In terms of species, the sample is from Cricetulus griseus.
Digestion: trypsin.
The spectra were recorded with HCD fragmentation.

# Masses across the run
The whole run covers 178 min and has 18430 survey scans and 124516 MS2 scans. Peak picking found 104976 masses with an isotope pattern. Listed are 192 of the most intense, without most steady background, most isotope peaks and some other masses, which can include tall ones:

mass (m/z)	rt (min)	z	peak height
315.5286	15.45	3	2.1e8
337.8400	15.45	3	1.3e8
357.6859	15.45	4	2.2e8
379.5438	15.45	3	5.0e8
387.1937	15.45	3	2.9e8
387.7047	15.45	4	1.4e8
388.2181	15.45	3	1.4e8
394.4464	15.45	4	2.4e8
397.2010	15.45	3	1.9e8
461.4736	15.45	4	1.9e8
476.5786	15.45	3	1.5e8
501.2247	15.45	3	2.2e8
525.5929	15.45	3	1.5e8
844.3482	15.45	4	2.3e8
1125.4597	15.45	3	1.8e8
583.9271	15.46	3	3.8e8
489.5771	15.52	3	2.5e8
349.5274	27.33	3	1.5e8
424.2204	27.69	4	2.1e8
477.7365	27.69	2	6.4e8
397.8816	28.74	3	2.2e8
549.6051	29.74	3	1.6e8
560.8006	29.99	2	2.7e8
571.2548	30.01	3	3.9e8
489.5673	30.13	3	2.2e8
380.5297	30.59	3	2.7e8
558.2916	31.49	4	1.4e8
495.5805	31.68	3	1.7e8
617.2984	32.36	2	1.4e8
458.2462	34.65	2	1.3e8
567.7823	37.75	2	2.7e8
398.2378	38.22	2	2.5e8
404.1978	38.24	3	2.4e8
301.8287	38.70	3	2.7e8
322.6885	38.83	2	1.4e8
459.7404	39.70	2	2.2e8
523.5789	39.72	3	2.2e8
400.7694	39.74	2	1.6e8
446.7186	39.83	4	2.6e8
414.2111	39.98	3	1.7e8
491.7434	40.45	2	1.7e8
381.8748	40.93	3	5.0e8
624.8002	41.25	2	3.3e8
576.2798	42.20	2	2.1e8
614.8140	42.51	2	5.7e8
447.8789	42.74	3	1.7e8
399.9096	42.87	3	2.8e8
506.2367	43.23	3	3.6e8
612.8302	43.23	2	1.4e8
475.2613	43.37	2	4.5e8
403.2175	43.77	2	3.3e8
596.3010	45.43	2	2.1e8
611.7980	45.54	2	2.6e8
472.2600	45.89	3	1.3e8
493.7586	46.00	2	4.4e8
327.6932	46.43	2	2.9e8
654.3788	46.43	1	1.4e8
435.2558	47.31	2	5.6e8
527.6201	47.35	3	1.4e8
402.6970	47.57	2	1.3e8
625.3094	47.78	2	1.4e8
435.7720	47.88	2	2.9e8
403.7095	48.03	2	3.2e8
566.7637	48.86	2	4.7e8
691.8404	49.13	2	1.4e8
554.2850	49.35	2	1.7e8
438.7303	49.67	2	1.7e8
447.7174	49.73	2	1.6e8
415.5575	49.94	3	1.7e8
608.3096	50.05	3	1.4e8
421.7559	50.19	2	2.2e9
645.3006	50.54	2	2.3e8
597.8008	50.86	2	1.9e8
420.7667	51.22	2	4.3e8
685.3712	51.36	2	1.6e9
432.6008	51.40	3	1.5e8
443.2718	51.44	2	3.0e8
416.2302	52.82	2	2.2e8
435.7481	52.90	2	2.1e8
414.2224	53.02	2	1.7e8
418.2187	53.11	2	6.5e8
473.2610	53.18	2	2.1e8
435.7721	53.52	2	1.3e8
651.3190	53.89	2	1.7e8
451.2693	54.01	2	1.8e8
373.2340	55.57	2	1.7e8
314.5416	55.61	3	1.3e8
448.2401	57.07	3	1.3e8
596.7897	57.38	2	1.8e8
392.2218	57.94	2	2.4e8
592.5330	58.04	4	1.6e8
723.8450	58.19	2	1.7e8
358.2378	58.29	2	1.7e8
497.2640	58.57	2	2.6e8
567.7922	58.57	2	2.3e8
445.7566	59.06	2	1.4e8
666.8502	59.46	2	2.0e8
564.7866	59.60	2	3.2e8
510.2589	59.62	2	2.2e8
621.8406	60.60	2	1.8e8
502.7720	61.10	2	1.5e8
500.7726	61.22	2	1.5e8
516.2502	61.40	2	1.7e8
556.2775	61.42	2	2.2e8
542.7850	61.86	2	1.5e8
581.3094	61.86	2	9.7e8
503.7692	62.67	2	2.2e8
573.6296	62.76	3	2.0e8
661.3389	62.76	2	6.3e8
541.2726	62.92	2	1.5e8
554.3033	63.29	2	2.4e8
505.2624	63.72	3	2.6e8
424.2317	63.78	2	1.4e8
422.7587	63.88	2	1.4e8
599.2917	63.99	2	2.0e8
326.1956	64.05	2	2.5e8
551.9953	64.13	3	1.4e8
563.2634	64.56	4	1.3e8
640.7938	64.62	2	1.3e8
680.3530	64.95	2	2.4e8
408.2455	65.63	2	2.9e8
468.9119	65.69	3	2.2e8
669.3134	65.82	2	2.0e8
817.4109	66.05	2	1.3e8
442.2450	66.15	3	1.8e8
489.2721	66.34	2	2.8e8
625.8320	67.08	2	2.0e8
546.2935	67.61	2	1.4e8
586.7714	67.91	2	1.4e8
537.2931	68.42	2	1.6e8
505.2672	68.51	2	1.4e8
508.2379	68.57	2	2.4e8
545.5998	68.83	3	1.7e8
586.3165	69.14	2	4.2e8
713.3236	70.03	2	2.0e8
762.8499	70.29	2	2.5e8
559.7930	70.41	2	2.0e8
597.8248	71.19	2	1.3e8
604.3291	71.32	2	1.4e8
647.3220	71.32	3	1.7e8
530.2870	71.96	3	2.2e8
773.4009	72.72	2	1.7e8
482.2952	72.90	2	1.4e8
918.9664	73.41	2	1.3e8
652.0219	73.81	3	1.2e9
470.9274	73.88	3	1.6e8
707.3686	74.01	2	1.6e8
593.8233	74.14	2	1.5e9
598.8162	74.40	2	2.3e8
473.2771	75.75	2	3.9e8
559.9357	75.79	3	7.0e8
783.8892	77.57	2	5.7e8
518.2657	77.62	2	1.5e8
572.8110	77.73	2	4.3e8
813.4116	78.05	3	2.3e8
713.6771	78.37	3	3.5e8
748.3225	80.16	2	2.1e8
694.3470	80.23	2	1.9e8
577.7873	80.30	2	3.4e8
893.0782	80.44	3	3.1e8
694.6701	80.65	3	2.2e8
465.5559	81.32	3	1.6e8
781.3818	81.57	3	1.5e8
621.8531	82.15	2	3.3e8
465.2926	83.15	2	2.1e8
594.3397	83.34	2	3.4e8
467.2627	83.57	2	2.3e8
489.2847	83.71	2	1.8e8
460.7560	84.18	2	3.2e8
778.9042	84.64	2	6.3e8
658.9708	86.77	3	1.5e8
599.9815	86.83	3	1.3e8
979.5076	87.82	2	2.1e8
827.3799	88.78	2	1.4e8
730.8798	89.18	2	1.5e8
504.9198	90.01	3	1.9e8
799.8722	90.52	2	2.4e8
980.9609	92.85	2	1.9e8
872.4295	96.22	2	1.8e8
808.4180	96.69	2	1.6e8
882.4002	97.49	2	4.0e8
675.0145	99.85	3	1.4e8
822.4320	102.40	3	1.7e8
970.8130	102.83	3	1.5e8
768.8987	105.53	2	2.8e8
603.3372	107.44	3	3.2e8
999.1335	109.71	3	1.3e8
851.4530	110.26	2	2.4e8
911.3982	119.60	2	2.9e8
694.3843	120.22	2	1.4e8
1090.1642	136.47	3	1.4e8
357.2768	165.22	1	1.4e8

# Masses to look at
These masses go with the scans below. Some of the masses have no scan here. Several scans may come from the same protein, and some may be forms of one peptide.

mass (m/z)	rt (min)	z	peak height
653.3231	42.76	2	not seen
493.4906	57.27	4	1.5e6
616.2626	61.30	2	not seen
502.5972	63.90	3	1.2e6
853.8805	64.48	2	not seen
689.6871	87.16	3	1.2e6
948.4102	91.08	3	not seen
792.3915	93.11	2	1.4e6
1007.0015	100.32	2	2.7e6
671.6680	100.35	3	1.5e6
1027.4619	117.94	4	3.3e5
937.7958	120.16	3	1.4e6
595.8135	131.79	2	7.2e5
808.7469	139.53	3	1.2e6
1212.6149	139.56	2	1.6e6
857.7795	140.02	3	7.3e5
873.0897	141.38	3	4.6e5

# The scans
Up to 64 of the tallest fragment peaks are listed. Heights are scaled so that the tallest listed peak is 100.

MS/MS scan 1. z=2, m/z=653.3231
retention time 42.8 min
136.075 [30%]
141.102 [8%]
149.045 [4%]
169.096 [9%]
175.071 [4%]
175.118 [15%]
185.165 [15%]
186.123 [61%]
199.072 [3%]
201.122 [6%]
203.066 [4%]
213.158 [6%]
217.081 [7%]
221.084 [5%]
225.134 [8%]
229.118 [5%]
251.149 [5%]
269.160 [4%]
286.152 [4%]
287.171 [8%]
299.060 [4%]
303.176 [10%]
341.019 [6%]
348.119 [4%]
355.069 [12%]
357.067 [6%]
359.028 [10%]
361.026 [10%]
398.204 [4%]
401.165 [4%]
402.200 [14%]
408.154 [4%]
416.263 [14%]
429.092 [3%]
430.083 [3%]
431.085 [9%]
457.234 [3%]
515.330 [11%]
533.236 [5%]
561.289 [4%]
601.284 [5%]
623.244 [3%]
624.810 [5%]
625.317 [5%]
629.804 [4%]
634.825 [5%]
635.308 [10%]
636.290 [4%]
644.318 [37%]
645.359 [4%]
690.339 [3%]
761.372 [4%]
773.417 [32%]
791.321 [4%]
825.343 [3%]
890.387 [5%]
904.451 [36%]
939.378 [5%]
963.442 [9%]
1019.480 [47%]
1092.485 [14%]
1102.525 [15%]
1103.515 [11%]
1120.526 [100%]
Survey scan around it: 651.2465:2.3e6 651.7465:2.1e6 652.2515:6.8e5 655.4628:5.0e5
Best hit: GKTDMEEVIQR
Estimated confidence: 0.99
Close rivals: none close
Source protein: Polyadenylate-binding protein-interacting protein 1 (Paip1, A0A8C2LQS9)
What each peak is:
175.118	y1 +R
303.176	y2 +Q
416.263	y3 +I
515.330	y4 +V
773.417	y6 +EE
904.451	y7 +M
1019.480	y8 +D
1120.526	y9 +T
624.810	y10 2+ +K
186.123	b2 +GK
287.171	b3 +T
402.200	b4 +D
533.236	b5 +M
791.321	b7 +EE
890.387	b8 +V
286.152	y2-NH3
1102.525	y9-H2O
169.096	b2-NH3
269.160	b3-H2O
644.318	prec-H2O 2+
185.165	VI-CO internal
199.072	TD-H2O internal
201.122	EV-CO internal
213.158	VI internal
217.081	TD internal
229.118	EV internal
348.119	TDM internal
625.317	y10 2+ isotope

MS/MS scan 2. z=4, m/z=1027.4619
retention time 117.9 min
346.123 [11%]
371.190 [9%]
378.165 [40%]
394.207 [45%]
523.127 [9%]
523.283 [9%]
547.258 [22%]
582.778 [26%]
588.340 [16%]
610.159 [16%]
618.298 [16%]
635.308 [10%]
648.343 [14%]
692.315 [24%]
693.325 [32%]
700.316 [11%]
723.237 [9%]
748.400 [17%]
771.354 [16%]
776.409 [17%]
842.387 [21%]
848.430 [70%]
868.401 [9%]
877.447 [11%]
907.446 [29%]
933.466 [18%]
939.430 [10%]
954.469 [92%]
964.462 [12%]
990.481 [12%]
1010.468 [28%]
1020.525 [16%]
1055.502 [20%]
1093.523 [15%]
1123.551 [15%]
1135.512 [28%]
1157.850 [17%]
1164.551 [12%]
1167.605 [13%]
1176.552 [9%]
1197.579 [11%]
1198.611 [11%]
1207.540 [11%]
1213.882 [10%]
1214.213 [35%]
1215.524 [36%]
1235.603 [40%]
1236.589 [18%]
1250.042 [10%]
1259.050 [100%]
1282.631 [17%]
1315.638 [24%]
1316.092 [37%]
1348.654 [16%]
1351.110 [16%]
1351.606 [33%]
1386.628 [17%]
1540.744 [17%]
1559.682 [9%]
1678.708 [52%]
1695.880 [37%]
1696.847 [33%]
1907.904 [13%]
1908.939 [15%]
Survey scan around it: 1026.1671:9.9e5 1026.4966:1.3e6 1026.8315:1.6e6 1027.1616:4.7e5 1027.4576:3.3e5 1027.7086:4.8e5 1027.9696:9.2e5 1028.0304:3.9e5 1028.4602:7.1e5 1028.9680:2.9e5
Best hit: [Acetyl]-AEPQPAPSGLTDEAAISC[Carbamidomethyl]C[Carbamidomethyl]SDPDPSTKDFLMQQTMLR
Estimated confidence: 0.90
Close rivals: none close
Source protein: Lactoylglutathione lyase (Glo1, A0A8C2M2N2)
What each peak is:
648.343	y5
776.409	y6 +Q
907.446	y7 +M
1020.525	y8 +L
1167.605	y9 +F
1282.631	y10 +D
1695.880	y14
848.430	y14 2+
1907.904	y16 +PD
954.469	y16 2+
1055.502	y18 2+ +SD
1135.512	y19 2+ +C[Carbamidomethyl]
1215.524	y20 2+ +C[Carbamidomethyl]
1259.050	y21 2+ +S
1351.110	y23 2+ +AI
1386.628	y24 2+ +A
1157.850	y31 3+
1213.882	y33 3+ +PA
990.481	b10
1250.042	y21-H2O 2+
547.258	b5-H2O
618.298	b6-H2O
346.123	TDE internal
394.207	PQPA internal
523.127	C[Carbamidomethyl]C[Carbamidomethyl]SD internal
523.283	PAPSGL internal
1214.213	y33 3+ isotope
1351.606	y23 2+ isotope

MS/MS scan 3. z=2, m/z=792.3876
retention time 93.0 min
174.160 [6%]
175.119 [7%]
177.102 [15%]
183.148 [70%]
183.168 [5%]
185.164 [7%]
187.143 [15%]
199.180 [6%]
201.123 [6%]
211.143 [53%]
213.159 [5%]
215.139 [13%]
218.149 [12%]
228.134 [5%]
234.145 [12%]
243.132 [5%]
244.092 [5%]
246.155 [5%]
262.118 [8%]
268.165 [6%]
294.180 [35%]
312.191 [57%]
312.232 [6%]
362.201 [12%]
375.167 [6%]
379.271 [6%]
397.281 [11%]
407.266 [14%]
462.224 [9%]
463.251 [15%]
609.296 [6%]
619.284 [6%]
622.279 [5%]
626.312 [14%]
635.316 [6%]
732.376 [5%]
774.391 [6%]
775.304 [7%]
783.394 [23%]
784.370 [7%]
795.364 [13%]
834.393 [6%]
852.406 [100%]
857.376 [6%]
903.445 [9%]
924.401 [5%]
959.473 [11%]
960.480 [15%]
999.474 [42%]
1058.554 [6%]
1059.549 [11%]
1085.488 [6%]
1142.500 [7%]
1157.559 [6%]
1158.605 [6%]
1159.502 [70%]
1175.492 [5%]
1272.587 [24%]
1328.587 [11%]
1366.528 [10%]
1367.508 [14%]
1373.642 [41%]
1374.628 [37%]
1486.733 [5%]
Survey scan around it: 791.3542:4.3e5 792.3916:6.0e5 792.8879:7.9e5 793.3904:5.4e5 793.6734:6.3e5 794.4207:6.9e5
Best hit: PLTIC[Carbamidomethyl]FPEYTGASK
Estimated confidence: 0.99
Close rivals: none close
Source protein: Guanine nucleotide-binding protein G(i) subunit alpha-2 (GNAI2, Q3HR13)
What each peak is:
234.145	y2 +SK
362.201	y4 +GA
463.251	y5 +T
626.312	y6 +Y
852.406	y8 +PE
999.474	y9 +F
1159.502	y10 +C[Carbamidomethyl]
1272.587	y11 +I
1373.642	y12 +T
1486.733	y13 +L
211.143	b2 +PL
312.191	b3 +T
732.376	b6 +IC[Carbamidomethyl]F
834.393	y8-H2O
294.180	b3-H2O
407.266	b4-H2O
183.148	a2
783.394	prec-H2O 2+
187.143	LT-CO internal
215.139	LT internal
375.167	TIC[Carbamidomethyl] internal

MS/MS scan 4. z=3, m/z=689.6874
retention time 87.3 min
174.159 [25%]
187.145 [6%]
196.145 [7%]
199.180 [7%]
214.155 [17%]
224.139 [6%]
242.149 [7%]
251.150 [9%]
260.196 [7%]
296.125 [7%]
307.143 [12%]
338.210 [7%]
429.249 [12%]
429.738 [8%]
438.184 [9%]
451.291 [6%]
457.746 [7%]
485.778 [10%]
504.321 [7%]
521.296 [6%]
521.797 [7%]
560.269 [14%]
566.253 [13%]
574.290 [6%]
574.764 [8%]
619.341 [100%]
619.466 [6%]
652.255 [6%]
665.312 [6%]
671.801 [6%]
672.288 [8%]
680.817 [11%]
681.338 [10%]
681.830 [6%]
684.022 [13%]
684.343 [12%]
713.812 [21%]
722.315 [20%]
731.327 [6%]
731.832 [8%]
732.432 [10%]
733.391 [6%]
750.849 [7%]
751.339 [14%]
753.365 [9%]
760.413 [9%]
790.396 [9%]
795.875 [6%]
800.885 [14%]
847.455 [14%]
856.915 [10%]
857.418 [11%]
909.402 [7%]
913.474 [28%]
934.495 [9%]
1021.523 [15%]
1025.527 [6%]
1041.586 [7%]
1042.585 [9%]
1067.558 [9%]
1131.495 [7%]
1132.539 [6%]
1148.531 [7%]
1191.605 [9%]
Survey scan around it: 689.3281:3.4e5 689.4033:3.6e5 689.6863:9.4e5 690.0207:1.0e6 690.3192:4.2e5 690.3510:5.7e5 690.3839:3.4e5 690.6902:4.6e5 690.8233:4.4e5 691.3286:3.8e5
Best hit: QLILVGDHC[Carbamidomethyl]QLGPVVMC[Carbamidomethyl]K
Estimated confidence: 0.90
Close rivals: none close
Source protein: Regulator of nonsense transcripts 1 (Upf1, A0A9J7F8A5)
What each peak is:
307.143	y2 +C[Carbamidomethyl]K
438.184	y3 +M
790.396	y7
750.849	y13 2+
856.915	y15 2+ +LV
242.149	b2 +QL
713.812	y12-NH3 2+
224.139	b2-H2O
338.210	b3-NH3
451.291	b4-NH3
214.155	a2
684.022	prec-NH3 3+
857.418	y15 2+ isotope
Probable second peptide in the scan: QFEHLNHQNPDTFESSDLDMLIK, charge 4, m/z 690.32; its peaks: y2 260.196, y4 504.321, y6 732.432, y7 847.455, y8 934.495, y9 1021.523

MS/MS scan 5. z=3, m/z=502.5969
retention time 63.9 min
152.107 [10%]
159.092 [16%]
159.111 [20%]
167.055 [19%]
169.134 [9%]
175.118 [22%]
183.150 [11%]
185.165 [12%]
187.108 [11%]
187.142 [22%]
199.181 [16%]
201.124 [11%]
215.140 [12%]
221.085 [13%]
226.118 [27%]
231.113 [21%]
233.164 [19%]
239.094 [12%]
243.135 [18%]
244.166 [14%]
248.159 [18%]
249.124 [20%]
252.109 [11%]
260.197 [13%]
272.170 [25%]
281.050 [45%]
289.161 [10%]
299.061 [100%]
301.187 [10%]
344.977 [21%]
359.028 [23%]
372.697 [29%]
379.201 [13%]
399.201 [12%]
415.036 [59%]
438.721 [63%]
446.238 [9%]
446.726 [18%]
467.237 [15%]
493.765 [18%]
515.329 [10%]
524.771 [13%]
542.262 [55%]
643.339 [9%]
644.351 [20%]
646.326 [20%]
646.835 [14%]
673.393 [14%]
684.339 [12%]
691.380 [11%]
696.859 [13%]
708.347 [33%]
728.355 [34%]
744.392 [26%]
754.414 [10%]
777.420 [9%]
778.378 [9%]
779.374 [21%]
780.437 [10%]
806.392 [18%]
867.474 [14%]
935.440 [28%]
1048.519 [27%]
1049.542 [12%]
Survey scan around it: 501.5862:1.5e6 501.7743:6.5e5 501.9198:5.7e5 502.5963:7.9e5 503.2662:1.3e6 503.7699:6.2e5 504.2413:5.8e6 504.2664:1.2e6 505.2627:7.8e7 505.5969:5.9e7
Best hit: LTGSVLEDTWKEK
Estimated confidence: 0.99
Close rivals: none close
Source protein: Polyadenylate-binding protein-interacting protein 1 (Paip1, A0A8C2LQS9)
What each peak is:
691.380	y5
806.392	y6 +D
935.440	y7 +E
1048.519	y8 +L
524.771	y8 2+
646.326	y11 2+ +GSV
696.859	y12 2+ +T
215.140	b2 +LT
187.142	a2
244.166	a3
159.092	W immonium

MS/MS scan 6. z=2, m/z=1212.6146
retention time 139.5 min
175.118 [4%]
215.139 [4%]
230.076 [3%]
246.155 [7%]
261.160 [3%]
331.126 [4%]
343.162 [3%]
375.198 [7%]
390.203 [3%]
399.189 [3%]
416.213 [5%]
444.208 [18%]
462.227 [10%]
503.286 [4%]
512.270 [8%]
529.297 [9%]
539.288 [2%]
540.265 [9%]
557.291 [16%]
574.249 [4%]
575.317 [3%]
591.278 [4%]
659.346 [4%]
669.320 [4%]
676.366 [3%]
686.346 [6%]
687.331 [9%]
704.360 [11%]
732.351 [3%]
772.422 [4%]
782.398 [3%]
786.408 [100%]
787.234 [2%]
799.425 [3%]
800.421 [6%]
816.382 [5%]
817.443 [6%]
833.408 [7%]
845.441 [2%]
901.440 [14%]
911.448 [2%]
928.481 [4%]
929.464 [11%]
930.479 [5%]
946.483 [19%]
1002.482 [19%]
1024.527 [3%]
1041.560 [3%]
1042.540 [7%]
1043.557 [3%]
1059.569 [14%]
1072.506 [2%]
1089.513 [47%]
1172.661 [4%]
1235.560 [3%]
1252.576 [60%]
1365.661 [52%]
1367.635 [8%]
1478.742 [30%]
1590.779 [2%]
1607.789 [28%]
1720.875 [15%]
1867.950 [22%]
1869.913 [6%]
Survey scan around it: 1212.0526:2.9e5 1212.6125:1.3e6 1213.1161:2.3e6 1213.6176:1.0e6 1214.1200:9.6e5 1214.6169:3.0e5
Best hit: LTDNIFLEILYSTDPNLSEAR
Estimated confidence: 0.99
Close rivals: none close
Source protein: Deoxynucleoside triphosphate triphosphohydrolase SAMHD1 (A0A8C2M3H4)
What each peak is:
175.118	y1 +R
246.155	y2 +A
375.198	y3 +E
462.227	y4 +S
575.317	y5 +L
786.408	y7 +PN
901.440	y8 +D
1002.482	y9 +T
1089.513	y10 +S
1252.576	y11 +Y
1365.661	y12 +L
1478.742	y13 +I
1607.789	y14 +E
1720.875	y15 +L
1867.950	y16 +F
215.139	b2 +LT
444.208	b4 +DN
557.291	b5 +I
704.360	b6 +F
817.443	b7 +L
946.483	b8 +E
1059.569	b9 +I
1172.661	b10 +L
1235.560	y11-NH3
540.265	b5-NH3
686.346	b6-H2O
687.331	b6-NH3
799.425	b7-H2O
800.421	b7-NH3
928.481	b8-H2O
929.464	b8-NH3
1041.560	b9-H2O
1042.540	b9-NH3
416.213	a4
529.297	a5
676.366	a6
230.076	DN internal
261.160	IF internal
331.126	TDN internal
343.162	DNI internal
390.203	FLE internal
503.286	IFLE internal

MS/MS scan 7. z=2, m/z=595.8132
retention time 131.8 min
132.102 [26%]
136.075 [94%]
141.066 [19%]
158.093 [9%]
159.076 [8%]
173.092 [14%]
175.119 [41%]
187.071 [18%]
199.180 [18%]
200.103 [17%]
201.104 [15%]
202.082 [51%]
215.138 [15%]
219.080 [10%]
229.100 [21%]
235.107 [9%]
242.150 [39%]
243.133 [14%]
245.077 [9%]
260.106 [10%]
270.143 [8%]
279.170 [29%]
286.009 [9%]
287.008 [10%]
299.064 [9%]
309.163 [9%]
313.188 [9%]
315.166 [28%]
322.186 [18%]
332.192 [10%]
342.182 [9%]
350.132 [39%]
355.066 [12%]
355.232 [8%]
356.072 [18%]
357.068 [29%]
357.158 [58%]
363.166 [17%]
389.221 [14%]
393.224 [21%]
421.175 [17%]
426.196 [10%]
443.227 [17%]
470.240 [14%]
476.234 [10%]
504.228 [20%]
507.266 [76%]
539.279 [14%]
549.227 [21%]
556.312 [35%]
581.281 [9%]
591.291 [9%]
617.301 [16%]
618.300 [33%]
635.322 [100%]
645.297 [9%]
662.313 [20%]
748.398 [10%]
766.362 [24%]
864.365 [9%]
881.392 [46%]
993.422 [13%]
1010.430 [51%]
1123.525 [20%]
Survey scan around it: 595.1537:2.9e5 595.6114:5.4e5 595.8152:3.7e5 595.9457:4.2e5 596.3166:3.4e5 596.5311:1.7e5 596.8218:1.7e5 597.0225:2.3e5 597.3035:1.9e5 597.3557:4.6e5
Best hit: SNLQLPMQFL
Estimated confidence: 0.99
Close rivals: none close
Source protein: NPC intracellular cholesterol transporter 1 precursor (NPC1, Q9JLG3)
What each peak is:
132.102	y1 +L
279.170	y2 +F
635.322	y5 +PMQ
748.398	y6 +L
202.082	b2 +SN
315.166	b3 +L
443.227	b4 +Q
556.312	b5 +L
389.221	y3-H2O
618.300	y5-NH3
426.196	b4-NH3
539.279	b5-NH3
342.182	LPM internal
355.232	LQL internal
357.158	PMQ internal
470.240	QLPM internal
504.228	PMQF internal

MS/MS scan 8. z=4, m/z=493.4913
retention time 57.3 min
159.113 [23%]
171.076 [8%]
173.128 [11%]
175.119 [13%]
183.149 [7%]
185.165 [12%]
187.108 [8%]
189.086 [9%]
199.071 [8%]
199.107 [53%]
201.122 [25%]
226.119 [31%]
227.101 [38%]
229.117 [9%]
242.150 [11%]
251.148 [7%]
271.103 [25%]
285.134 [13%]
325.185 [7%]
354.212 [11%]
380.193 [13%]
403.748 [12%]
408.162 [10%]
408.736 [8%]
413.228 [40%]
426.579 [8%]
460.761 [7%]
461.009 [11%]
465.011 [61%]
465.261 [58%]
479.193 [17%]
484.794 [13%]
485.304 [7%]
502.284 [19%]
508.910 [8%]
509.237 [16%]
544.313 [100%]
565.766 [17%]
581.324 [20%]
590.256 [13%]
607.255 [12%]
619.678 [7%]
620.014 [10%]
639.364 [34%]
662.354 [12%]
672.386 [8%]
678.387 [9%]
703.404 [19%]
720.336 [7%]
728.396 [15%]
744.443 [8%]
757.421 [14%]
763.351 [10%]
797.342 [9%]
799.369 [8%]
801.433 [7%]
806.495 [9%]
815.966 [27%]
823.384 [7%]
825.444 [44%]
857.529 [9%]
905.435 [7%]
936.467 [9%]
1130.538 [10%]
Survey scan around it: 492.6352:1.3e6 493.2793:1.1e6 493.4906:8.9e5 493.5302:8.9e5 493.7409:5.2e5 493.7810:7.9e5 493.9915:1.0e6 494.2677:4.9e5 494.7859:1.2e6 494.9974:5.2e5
Best hit: ESVLQFHPQANIQAHHD
Estimated confidence: 0.90
Close rivals: none close
Source protein: SUMO-activating enzyme subunit 2 (Uba2, A0A8C2QCQ7)
What each peak is:
271.103	y2 +HD
408.162	y3 +H
479.193	y4 +A
607.255	y5 +Q
720.336	y6 +I
905.435	y8 +AN
1130.538	y10 +PQ
565.766	y10 2+
763.351	y13-NH3 2+
199.071	b2-H2O
189.086	a2

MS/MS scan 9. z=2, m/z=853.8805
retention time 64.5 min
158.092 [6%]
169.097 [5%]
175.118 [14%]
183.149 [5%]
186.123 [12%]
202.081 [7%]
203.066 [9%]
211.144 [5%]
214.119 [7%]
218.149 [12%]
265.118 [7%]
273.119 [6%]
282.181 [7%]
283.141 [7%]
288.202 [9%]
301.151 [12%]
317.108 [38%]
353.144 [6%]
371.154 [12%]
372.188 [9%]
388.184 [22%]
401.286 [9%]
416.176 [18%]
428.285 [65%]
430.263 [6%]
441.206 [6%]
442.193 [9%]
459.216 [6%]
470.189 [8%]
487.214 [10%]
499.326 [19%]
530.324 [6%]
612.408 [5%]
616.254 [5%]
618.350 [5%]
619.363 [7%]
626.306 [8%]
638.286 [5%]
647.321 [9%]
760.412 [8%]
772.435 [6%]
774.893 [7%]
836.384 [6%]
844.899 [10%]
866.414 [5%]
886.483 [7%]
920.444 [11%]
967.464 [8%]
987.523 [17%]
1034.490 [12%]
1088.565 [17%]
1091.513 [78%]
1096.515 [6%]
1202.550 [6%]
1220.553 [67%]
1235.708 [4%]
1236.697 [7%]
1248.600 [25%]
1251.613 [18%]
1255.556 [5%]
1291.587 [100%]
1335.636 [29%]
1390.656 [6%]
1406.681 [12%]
Best hit: SDNVAEGNC[Carbamidomethyl]TEELLR
Estimated confidence: 0.99
Close rivals: none close
Source protein: Glutamyl-tRNA(Gln) amidotransferase subunit C, mitochondrial (LOC100762845, A0A9J7GUK7)
What each peak is:
175.118	y1 +R
288.202	y2 +L
401.286	y3 +L
530.324	y4 +E
760.412	y6 +TE
920.444	y7 +C[Carbamidomethyl]
1034.490	y8 +N
1091.513	y9 +G
1220.553	y10 +E
1291.587	y11 +A
1390.656	y12 +V
203.066	b2 +SD
317.108	b3 +N
416.176	b4 +V
487.214	b5 +A
616.254	b6 +E
158.092	y1-NH3
1202.550	y10-H2O
470.189	b5-NH3
388.184	a4
459.216	a5
186.123	NV-CO internal
214.119	NV internal

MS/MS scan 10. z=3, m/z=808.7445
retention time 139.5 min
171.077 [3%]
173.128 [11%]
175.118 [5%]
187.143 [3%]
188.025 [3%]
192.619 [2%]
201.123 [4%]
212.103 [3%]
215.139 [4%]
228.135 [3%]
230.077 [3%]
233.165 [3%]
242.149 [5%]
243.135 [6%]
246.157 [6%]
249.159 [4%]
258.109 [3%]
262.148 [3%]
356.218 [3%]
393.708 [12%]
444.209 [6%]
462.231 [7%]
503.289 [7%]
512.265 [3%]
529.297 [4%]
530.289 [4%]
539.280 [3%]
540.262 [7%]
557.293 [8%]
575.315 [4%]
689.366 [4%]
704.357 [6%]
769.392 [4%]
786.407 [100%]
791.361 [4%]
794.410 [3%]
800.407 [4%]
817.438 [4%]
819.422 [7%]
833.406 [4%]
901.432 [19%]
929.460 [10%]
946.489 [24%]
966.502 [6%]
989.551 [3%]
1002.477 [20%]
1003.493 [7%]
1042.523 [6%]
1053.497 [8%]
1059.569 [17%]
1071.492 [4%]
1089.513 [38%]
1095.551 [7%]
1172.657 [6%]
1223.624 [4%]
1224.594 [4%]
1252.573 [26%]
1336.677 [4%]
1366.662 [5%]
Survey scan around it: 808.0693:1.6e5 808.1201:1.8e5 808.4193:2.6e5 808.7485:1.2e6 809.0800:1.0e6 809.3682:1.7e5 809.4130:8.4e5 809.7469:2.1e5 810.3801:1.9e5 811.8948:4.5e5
The same neutral mass as scan 6, in a different charge state and at about the same time. The peaks in common include scan 6's y2, y4, y5, y7, y8, y9, y10 and y11.
Best hit: LTDNIFLEILYSTDPNLSEAR
Estimated confidence: 0.99
Close rivals: none close
Source protein: Deoxynucleoside triphosphate triphosphohydrolase SAMHD1 (A0A8C2M3H4)
What each peak is:
175.118	y1 +R
246.157	y2 +A
462.231	y4 +SE
575.315	y5 +L
689.366	y6 +N
786.407	y7 +P
393.708	y7 2+
901.432	y8 +D
1002.477	y9 +T
1089.513	y10 +S
1252.573	y11 +Y
215.139	b2 +LT
444.209	b4 +DN
557.293	b5 +I
704.357	b6 +F
817.438	b7 +L
946.489	b8 +E
1059.569	b9 +I
1172.657	b10 +L
769.392	y7-NH3
1071.492	y10-H2O
539.280	b5-H2O
540.262	b5-NH3
800.407	b7-NH3
929.460	b8-NH3
187.143	a2
529.297	a5
173.128	LS-CO internal
201.123	LS internal
212.103	PN internal
228.135	NI internal
230.077	DN internal
243.135	LE internal
356.218	LEI internal
503.289	IFLE internal

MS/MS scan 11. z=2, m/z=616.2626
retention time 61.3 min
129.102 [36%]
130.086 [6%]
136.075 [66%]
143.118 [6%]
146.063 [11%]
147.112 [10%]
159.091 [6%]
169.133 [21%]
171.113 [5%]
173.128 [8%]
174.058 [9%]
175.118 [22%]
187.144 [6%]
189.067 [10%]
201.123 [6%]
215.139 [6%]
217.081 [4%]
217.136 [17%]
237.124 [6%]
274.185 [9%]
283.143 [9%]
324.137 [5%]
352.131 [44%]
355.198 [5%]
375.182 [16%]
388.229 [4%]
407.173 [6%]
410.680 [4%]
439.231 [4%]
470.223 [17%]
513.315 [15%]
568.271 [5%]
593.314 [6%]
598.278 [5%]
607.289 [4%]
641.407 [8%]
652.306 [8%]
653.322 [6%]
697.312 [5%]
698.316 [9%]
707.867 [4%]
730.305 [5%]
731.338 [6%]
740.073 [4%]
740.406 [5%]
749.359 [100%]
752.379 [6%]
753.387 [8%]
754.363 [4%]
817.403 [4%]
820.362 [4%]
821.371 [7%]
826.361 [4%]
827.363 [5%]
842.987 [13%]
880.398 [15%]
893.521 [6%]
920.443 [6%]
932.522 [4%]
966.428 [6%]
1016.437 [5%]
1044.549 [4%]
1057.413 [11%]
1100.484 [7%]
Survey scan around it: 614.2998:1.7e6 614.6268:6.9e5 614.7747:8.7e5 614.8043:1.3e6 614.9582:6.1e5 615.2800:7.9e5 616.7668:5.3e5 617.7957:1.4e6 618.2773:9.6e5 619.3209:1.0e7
Best hit: MGYMPSASMTR
Estimated confidence: 0.99
Close rivals: none close
Source protein: Protein NDRG1 isoform X2 (Ndrg1, A0A8C2LCH3)
What each peak is:
175.118	y1 +R
283.143	y5 2+
652.306	y6 +S
749.359	y7 +P
375.182	y7 2+
880.398	y8 +M
1100.484	y10 +GY
189.067	b2 +MG
352.131	b3 +Y
1057.413	b10
324.137	a3
136.075	Y immonium

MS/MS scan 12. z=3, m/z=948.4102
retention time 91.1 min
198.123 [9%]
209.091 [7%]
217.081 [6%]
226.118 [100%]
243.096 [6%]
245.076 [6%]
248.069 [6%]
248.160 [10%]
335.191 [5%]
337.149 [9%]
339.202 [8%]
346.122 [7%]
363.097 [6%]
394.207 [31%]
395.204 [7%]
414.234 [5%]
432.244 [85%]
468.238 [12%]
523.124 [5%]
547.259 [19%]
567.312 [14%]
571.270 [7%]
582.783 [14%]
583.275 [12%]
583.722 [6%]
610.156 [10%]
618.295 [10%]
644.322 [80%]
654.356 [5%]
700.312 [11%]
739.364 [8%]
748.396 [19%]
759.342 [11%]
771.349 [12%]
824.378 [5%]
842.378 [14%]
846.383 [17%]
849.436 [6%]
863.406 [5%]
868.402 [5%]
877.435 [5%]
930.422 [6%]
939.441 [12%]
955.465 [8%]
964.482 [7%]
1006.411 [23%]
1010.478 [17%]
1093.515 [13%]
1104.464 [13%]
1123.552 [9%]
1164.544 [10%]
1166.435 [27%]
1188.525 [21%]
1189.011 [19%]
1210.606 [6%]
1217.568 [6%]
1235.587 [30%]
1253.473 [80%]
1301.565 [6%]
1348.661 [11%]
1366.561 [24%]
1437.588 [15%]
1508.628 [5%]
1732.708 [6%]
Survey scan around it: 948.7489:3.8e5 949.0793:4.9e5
Best hit: [Acetyl]-AEPQPAPSGLTDEAAISC[Carbamidomethyl]C[Carbamidomethyl]SDPDPSTK
Estimated confidence: 0.99
Close rivals: none close
Source protein: Lactoylglutathione lyase (Glo1, A0A8C2M2N2)
What each peak is:
248.160	y2 +TK
335.191	y3 +S
432.244	y4 +P
644.322	y6 +PD
759.342	y7 +D
846.383	y8 +S
1006.411	y9 +C[Carbamidomethyl]
1166.435	y10 +C[Carbamidomethyl]
583.722	y10 2+
1253.473	y11 +S
1366.561	y12 +I
1437.588	y13 +A
1508.628	y14 +A
1104.464	y21 2+
1188.525	y23 2+ +PA
243.096	b2 +[Acetyl]-AE
414.234	y4-H2O
198.123	PQ-CO internal
217.081	TD internal
226.118	PQ internal
245.076	DE internal
248.069	SC[Carbamidomethyl] internal
346.122	TDE internal
363.097	C[Carbamidomethyl]SD internal
394.207	PQPA internal
523.124	C[Carbamidomethyl]C[Carbamidomethyl]SD internal
571.270	PSGLTD internal

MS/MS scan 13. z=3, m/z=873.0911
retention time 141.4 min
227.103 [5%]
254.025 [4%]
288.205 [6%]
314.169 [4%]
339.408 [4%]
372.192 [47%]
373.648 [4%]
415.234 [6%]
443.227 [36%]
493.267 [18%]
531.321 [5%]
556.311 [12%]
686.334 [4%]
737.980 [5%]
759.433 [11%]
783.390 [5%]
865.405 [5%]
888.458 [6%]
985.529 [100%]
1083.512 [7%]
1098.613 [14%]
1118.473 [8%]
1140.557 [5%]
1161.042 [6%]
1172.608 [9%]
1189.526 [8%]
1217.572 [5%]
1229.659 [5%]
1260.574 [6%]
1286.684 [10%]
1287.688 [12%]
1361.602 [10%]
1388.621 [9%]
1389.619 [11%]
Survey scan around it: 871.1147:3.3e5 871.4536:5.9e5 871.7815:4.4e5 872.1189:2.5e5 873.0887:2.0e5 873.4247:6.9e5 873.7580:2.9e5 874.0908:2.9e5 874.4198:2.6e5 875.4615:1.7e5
Best hit: [Gln->pyro-Glu]-QLFALSC[Carbamidomethyl]AAEEQGMLPEDLSGVIR
Estimated confidence: 0.90
Close rivals: none close
Source protein: Guanine nucleotide-binding protein G(i) subunit alpha-2 (GNAI2, Q3HR13)
What each peak is:
288.205	y2 +IR
531.321	y5 +SGV
759.433	y7 +DL
985.529	y9 +PE
493.267	y9 2+
1098.613	y10 +L
1229.659	y11 +M
1286.684	y12 +G
372.192	b3 +[Gln->pyro-Glu]-QLF
443.227	b4 +A
556.311	b5 +L
1388.621	b13
415.234	a4
227.103	PE internal
1287.688	y12 isotope
1389.619	b13 isotope

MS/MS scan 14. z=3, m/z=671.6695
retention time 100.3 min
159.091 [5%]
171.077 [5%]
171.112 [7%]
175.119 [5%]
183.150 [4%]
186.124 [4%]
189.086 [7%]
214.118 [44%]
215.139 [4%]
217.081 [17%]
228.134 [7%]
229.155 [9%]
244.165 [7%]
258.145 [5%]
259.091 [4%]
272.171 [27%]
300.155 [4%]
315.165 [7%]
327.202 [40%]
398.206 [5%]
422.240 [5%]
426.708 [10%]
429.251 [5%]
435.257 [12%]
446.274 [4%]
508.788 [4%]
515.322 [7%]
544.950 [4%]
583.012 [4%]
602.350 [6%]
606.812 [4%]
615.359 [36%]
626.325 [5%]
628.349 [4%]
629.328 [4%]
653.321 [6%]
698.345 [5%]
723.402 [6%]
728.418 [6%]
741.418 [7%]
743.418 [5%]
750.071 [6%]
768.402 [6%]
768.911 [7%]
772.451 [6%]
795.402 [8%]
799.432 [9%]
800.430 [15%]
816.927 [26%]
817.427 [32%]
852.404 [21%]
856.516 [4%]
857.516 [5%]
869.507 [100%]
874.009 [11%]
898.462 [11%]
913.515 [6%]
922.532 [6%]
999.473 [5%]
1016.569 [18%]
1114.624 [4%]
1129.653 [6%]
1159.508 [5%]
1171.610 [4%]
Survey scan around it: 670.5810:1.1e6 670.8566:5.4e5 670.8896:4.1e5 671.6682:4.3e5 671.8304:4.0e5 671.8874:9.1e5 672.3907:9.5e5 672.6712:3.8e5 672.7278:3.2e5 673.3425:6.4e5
Compared with scan 3, this peptide measures about 429.23 Da heavier. Shared peaks include scan 3's y6, y8, y9 and y10. Shifted by that mass: that scan's b3 to 741.418 (b7 here).
Best hit: ITQSPLTIC[Carbamidomethyl]FPEYTGASK
Estimated confidence: 0.90
Close rivals: none close
Source protein: Guanine nucleotide-binding protein G(i) subunit alpha-2 (GNAI2, Q3HR13)
What each peak is:
626.325	y6
852.404	y8 +PE
426.708	y8 2+
999.473	y9 +F
1159.508	y10 +C[Carbamidomethyl]
215.139	b2 +IT
741.418	b7
723.402	b7-H2O
Probable second peptide in the scan: VNLFPGLSPSALK, charge 2, m/z 671.89; its peaks: b2 214.118, b3 327.202, y5 515.322, y6 602.350, b6 628.349, y8 772.451, y9 869.507

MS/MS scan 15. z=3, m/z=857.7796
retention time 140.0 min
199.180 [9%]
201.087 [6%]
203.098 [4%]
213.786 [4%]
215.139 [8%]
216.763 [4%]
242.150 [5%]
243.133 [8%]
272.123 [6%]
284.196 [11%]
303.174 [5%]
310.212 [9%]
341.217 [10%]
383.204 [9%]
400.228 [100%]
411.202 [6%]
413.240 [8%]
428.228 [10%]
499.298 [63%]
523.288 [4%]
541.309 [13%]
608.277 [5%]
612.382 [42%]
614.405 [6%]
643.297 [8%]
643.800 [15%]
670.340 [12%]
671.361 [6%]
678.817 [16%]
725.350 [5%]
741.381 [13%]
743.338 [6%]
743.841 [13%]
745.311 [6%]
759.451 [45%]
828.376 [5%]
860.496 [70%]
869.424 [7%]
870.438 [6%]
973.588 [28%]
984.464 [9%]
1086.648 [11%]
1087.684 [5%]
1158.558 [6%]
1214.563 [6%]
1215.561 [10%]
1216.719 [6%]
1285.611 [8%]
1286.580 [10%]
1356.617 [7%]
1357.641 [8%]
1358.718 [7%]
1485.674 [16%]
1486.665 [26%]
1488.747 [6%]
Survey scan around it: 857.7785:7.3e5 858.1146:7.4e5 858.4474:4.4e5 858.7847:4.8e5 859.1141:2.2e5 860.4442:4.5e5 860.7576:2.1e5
Best hit: GLLEQEAGADTEAAELLTFLVPGAR
Estimated confidence: 0.99
Close rivals: none close
Source protein: Protein HGH1 homolog (Hgh1, A0A3L7I2W2)
What each peak is:
303.174	y3 +GAR
400.228	y4 +P
499.298	y5 +V
612.382	y6 +L
759.451	y7 +F
860.496	y8 +T
973.588	y9 +L
1086.648	y10 +L
284.196	b3 +GLL
413.240	b4 +E
670.340	b6 +QE
741.381	b7 +A
869.424	b9 +GA
984.464	b10 +D
1214.563	b12 +TE
1285.611	b13 +A
1356.617	b14 +A
1485.674	b15 +E
383.204	y4-NH3
523.288	b5-H2O
201.087	EA internal
215.139	LT internal
243.133	LE internal
272.123	EAA internal
310.212	LVP internal
1486.665	b15 isotope

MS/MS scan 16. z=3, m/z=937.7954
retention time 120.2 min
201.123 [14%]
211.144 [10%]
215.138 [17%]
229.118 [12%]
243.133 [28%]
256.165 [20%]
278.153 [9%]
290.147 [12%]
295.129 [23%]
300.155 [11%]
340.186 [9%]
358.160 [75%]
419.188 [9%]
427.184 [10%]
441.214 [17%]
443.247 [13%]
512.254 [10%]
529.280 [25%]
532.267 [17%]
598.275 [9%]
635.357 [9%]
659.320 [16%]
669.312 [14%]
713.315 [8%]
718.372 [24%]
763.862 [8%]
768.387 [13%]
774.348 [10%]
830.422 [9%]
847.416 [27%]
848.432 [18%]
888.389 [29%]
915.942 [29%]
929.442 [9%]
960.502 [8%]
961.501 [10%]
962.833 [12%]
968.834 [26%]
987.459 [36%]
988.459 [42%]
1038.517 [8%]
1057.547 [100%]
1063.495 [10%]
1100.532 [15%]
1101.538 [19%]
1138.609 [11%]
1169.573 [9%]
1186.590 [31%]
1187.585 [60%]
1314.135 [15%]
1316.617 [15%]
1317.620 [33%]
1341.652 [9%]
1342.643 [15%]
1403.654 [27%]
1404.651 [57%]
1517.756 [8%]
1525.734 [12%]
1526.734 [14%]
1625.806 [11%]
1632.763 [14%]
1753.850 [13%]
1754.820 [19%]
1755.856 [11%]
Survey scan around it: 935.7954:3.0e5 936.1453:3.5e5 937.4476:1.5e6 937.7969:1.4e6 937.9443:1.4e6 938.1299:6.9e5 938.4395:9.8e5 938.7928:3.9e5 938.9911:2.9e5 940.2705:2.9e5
Best hit: AIAFADQ[Deamidated]LHAVDTDGVEPLESVLEDR
Estimated confidence: 0.75
Close rivals: AIAFADQLHAVDTDGVEPLESVLEDR with an M+1 precursor, probability 0.15
Either deamidation, or the instrument picked a heavier isotope.
Source protein: Glutamyl-tRNA(Gln) amidotransferase subunit C, mitochondrial (LOC100762845, A0A9J7GUK7)
What each peak is under the best match:
290.147	y2 +DR
419.188	y3 +E
532.267	y4 +L
718.372	y6 +SV
847.416	y7 +E
960.502	y8 +L
1057.547	y9 +P
529.280	y9 2+
1186.590	y10 +E
1169.573	y21 2+
1314.135	y24 2+ +AFA
256.165	b3 +AIA
1138.609	b11
1526.734	b15
763.862	b15 2+
1625.806	b16 +V
1754.820	b17 +E
1755.856	y16-NH3
669.312	b13-NH3 2+
1038.517	b20-H2O 2+
340.186	EPL internal
358.160	DQ[Deamidated]L internal

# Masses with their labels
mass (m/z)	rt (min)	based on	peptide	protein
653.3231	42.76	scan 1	GKTDMEEVIQR	Paip1
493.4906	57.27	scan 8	ESVLQFHPQANIQAHHD	Uba2
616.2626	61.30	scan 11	MGYMPSASMTR	Ndrg1
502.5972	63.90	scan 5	LTGSVLEDTWKEK	Paip1
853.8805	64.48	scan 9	SDNVAEGNC[Carbamidomethyl]TEELLR	Glutamyl-tRNA(Gln) amidotransferase subunit C, mitochondrial (A0A9J7GUK7)
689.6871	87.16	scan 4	QLILVGDHC[Carbamidomethyl]QLGPVVMC[Carbamidomethyl]K	Upf1
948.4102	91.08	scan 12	[Acetyl]-AEPQPAPSGLTDEAAISC[Carbamidomethyl]C[Carbamidomethyl]SDPDPSTK	Glo1
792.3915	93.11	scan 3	PLTIC[Carbamidomethyl]FPEYTGASK	GNAI2
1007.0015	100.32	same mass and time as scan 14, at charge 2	ITQSPLTIC[Carbamidomethyl]FPEYTGASK	GNAI2
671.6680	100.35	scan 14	ITQSPLTIC[Carbamidomethyl]FPEYTGASK	GNAI2
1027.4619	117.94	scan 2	[Acetyl]-AEPQPAPSGLTDEAAISC[Carbamidomethyl]C[Carbamidomethyl]SDPDPSTKDFLMQQTMLR	Glo1
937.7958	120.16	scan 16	AIAFADQ[Deamidated]LHAVDTDGVEPLESVLEDR (uncertain)	Glutamyl-tRNA(Gln) amidotransferase subunit C, mitochondrial (A0A9J7GUK7)
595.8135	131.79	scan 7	SNLQLPMQFL	NPC1
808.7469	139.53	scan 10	LTDNIFLEILYSTDPNLSEAR	Deoxynucleoside triphosphate triphosphohydrolase SAMHD1 (A0A8C2M3H4)
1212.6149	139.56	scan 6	LTDNIFLEILYSTDPNLSEAR	Deoxynucleoside triphosphate triphosphohydrolase SAMHD1 (A0A8C2M3H4)
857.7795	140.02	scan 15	GLLEQEAGADTEAAELLTFLVPGAR	Hgh1
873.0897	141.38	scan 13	[Gln->pyro-Glu]-QLFALSC[Carbamidomethyl]AAEEQGMLPEDLSGVIR	GNAI2

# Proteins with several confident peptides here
- Scans 1 and 5: 2 peptides of Polyadenylate-binding protein-interacting protein 1 (Paip1, A0A8C2LQS9). These scans cover residues 325-348 of its 479 residues.
- Scans 2 and 12: 2 peptides of Lactoylglutathione lyase (Glo1, A0A8C2M2N2). These scans cover residues 2-38 of its 184 residues.
- Scans 3, 13 and 14: 3 peptides of Guanine nucleotide-binding protein G(i) subunit alpha-2 (GNAI2, Q3HR13). These scans cover residues 106-129 and 279-296 of its 355 residues.
- Scans 9 and 16: 2 peptides of Glutamyl-tRNA(Gln) amidotransferase subunit C, mitochondrial (LOC100762845, A0A9J7GUK7). These scans cover residues 123-148 and 154-168 of its 217 residues.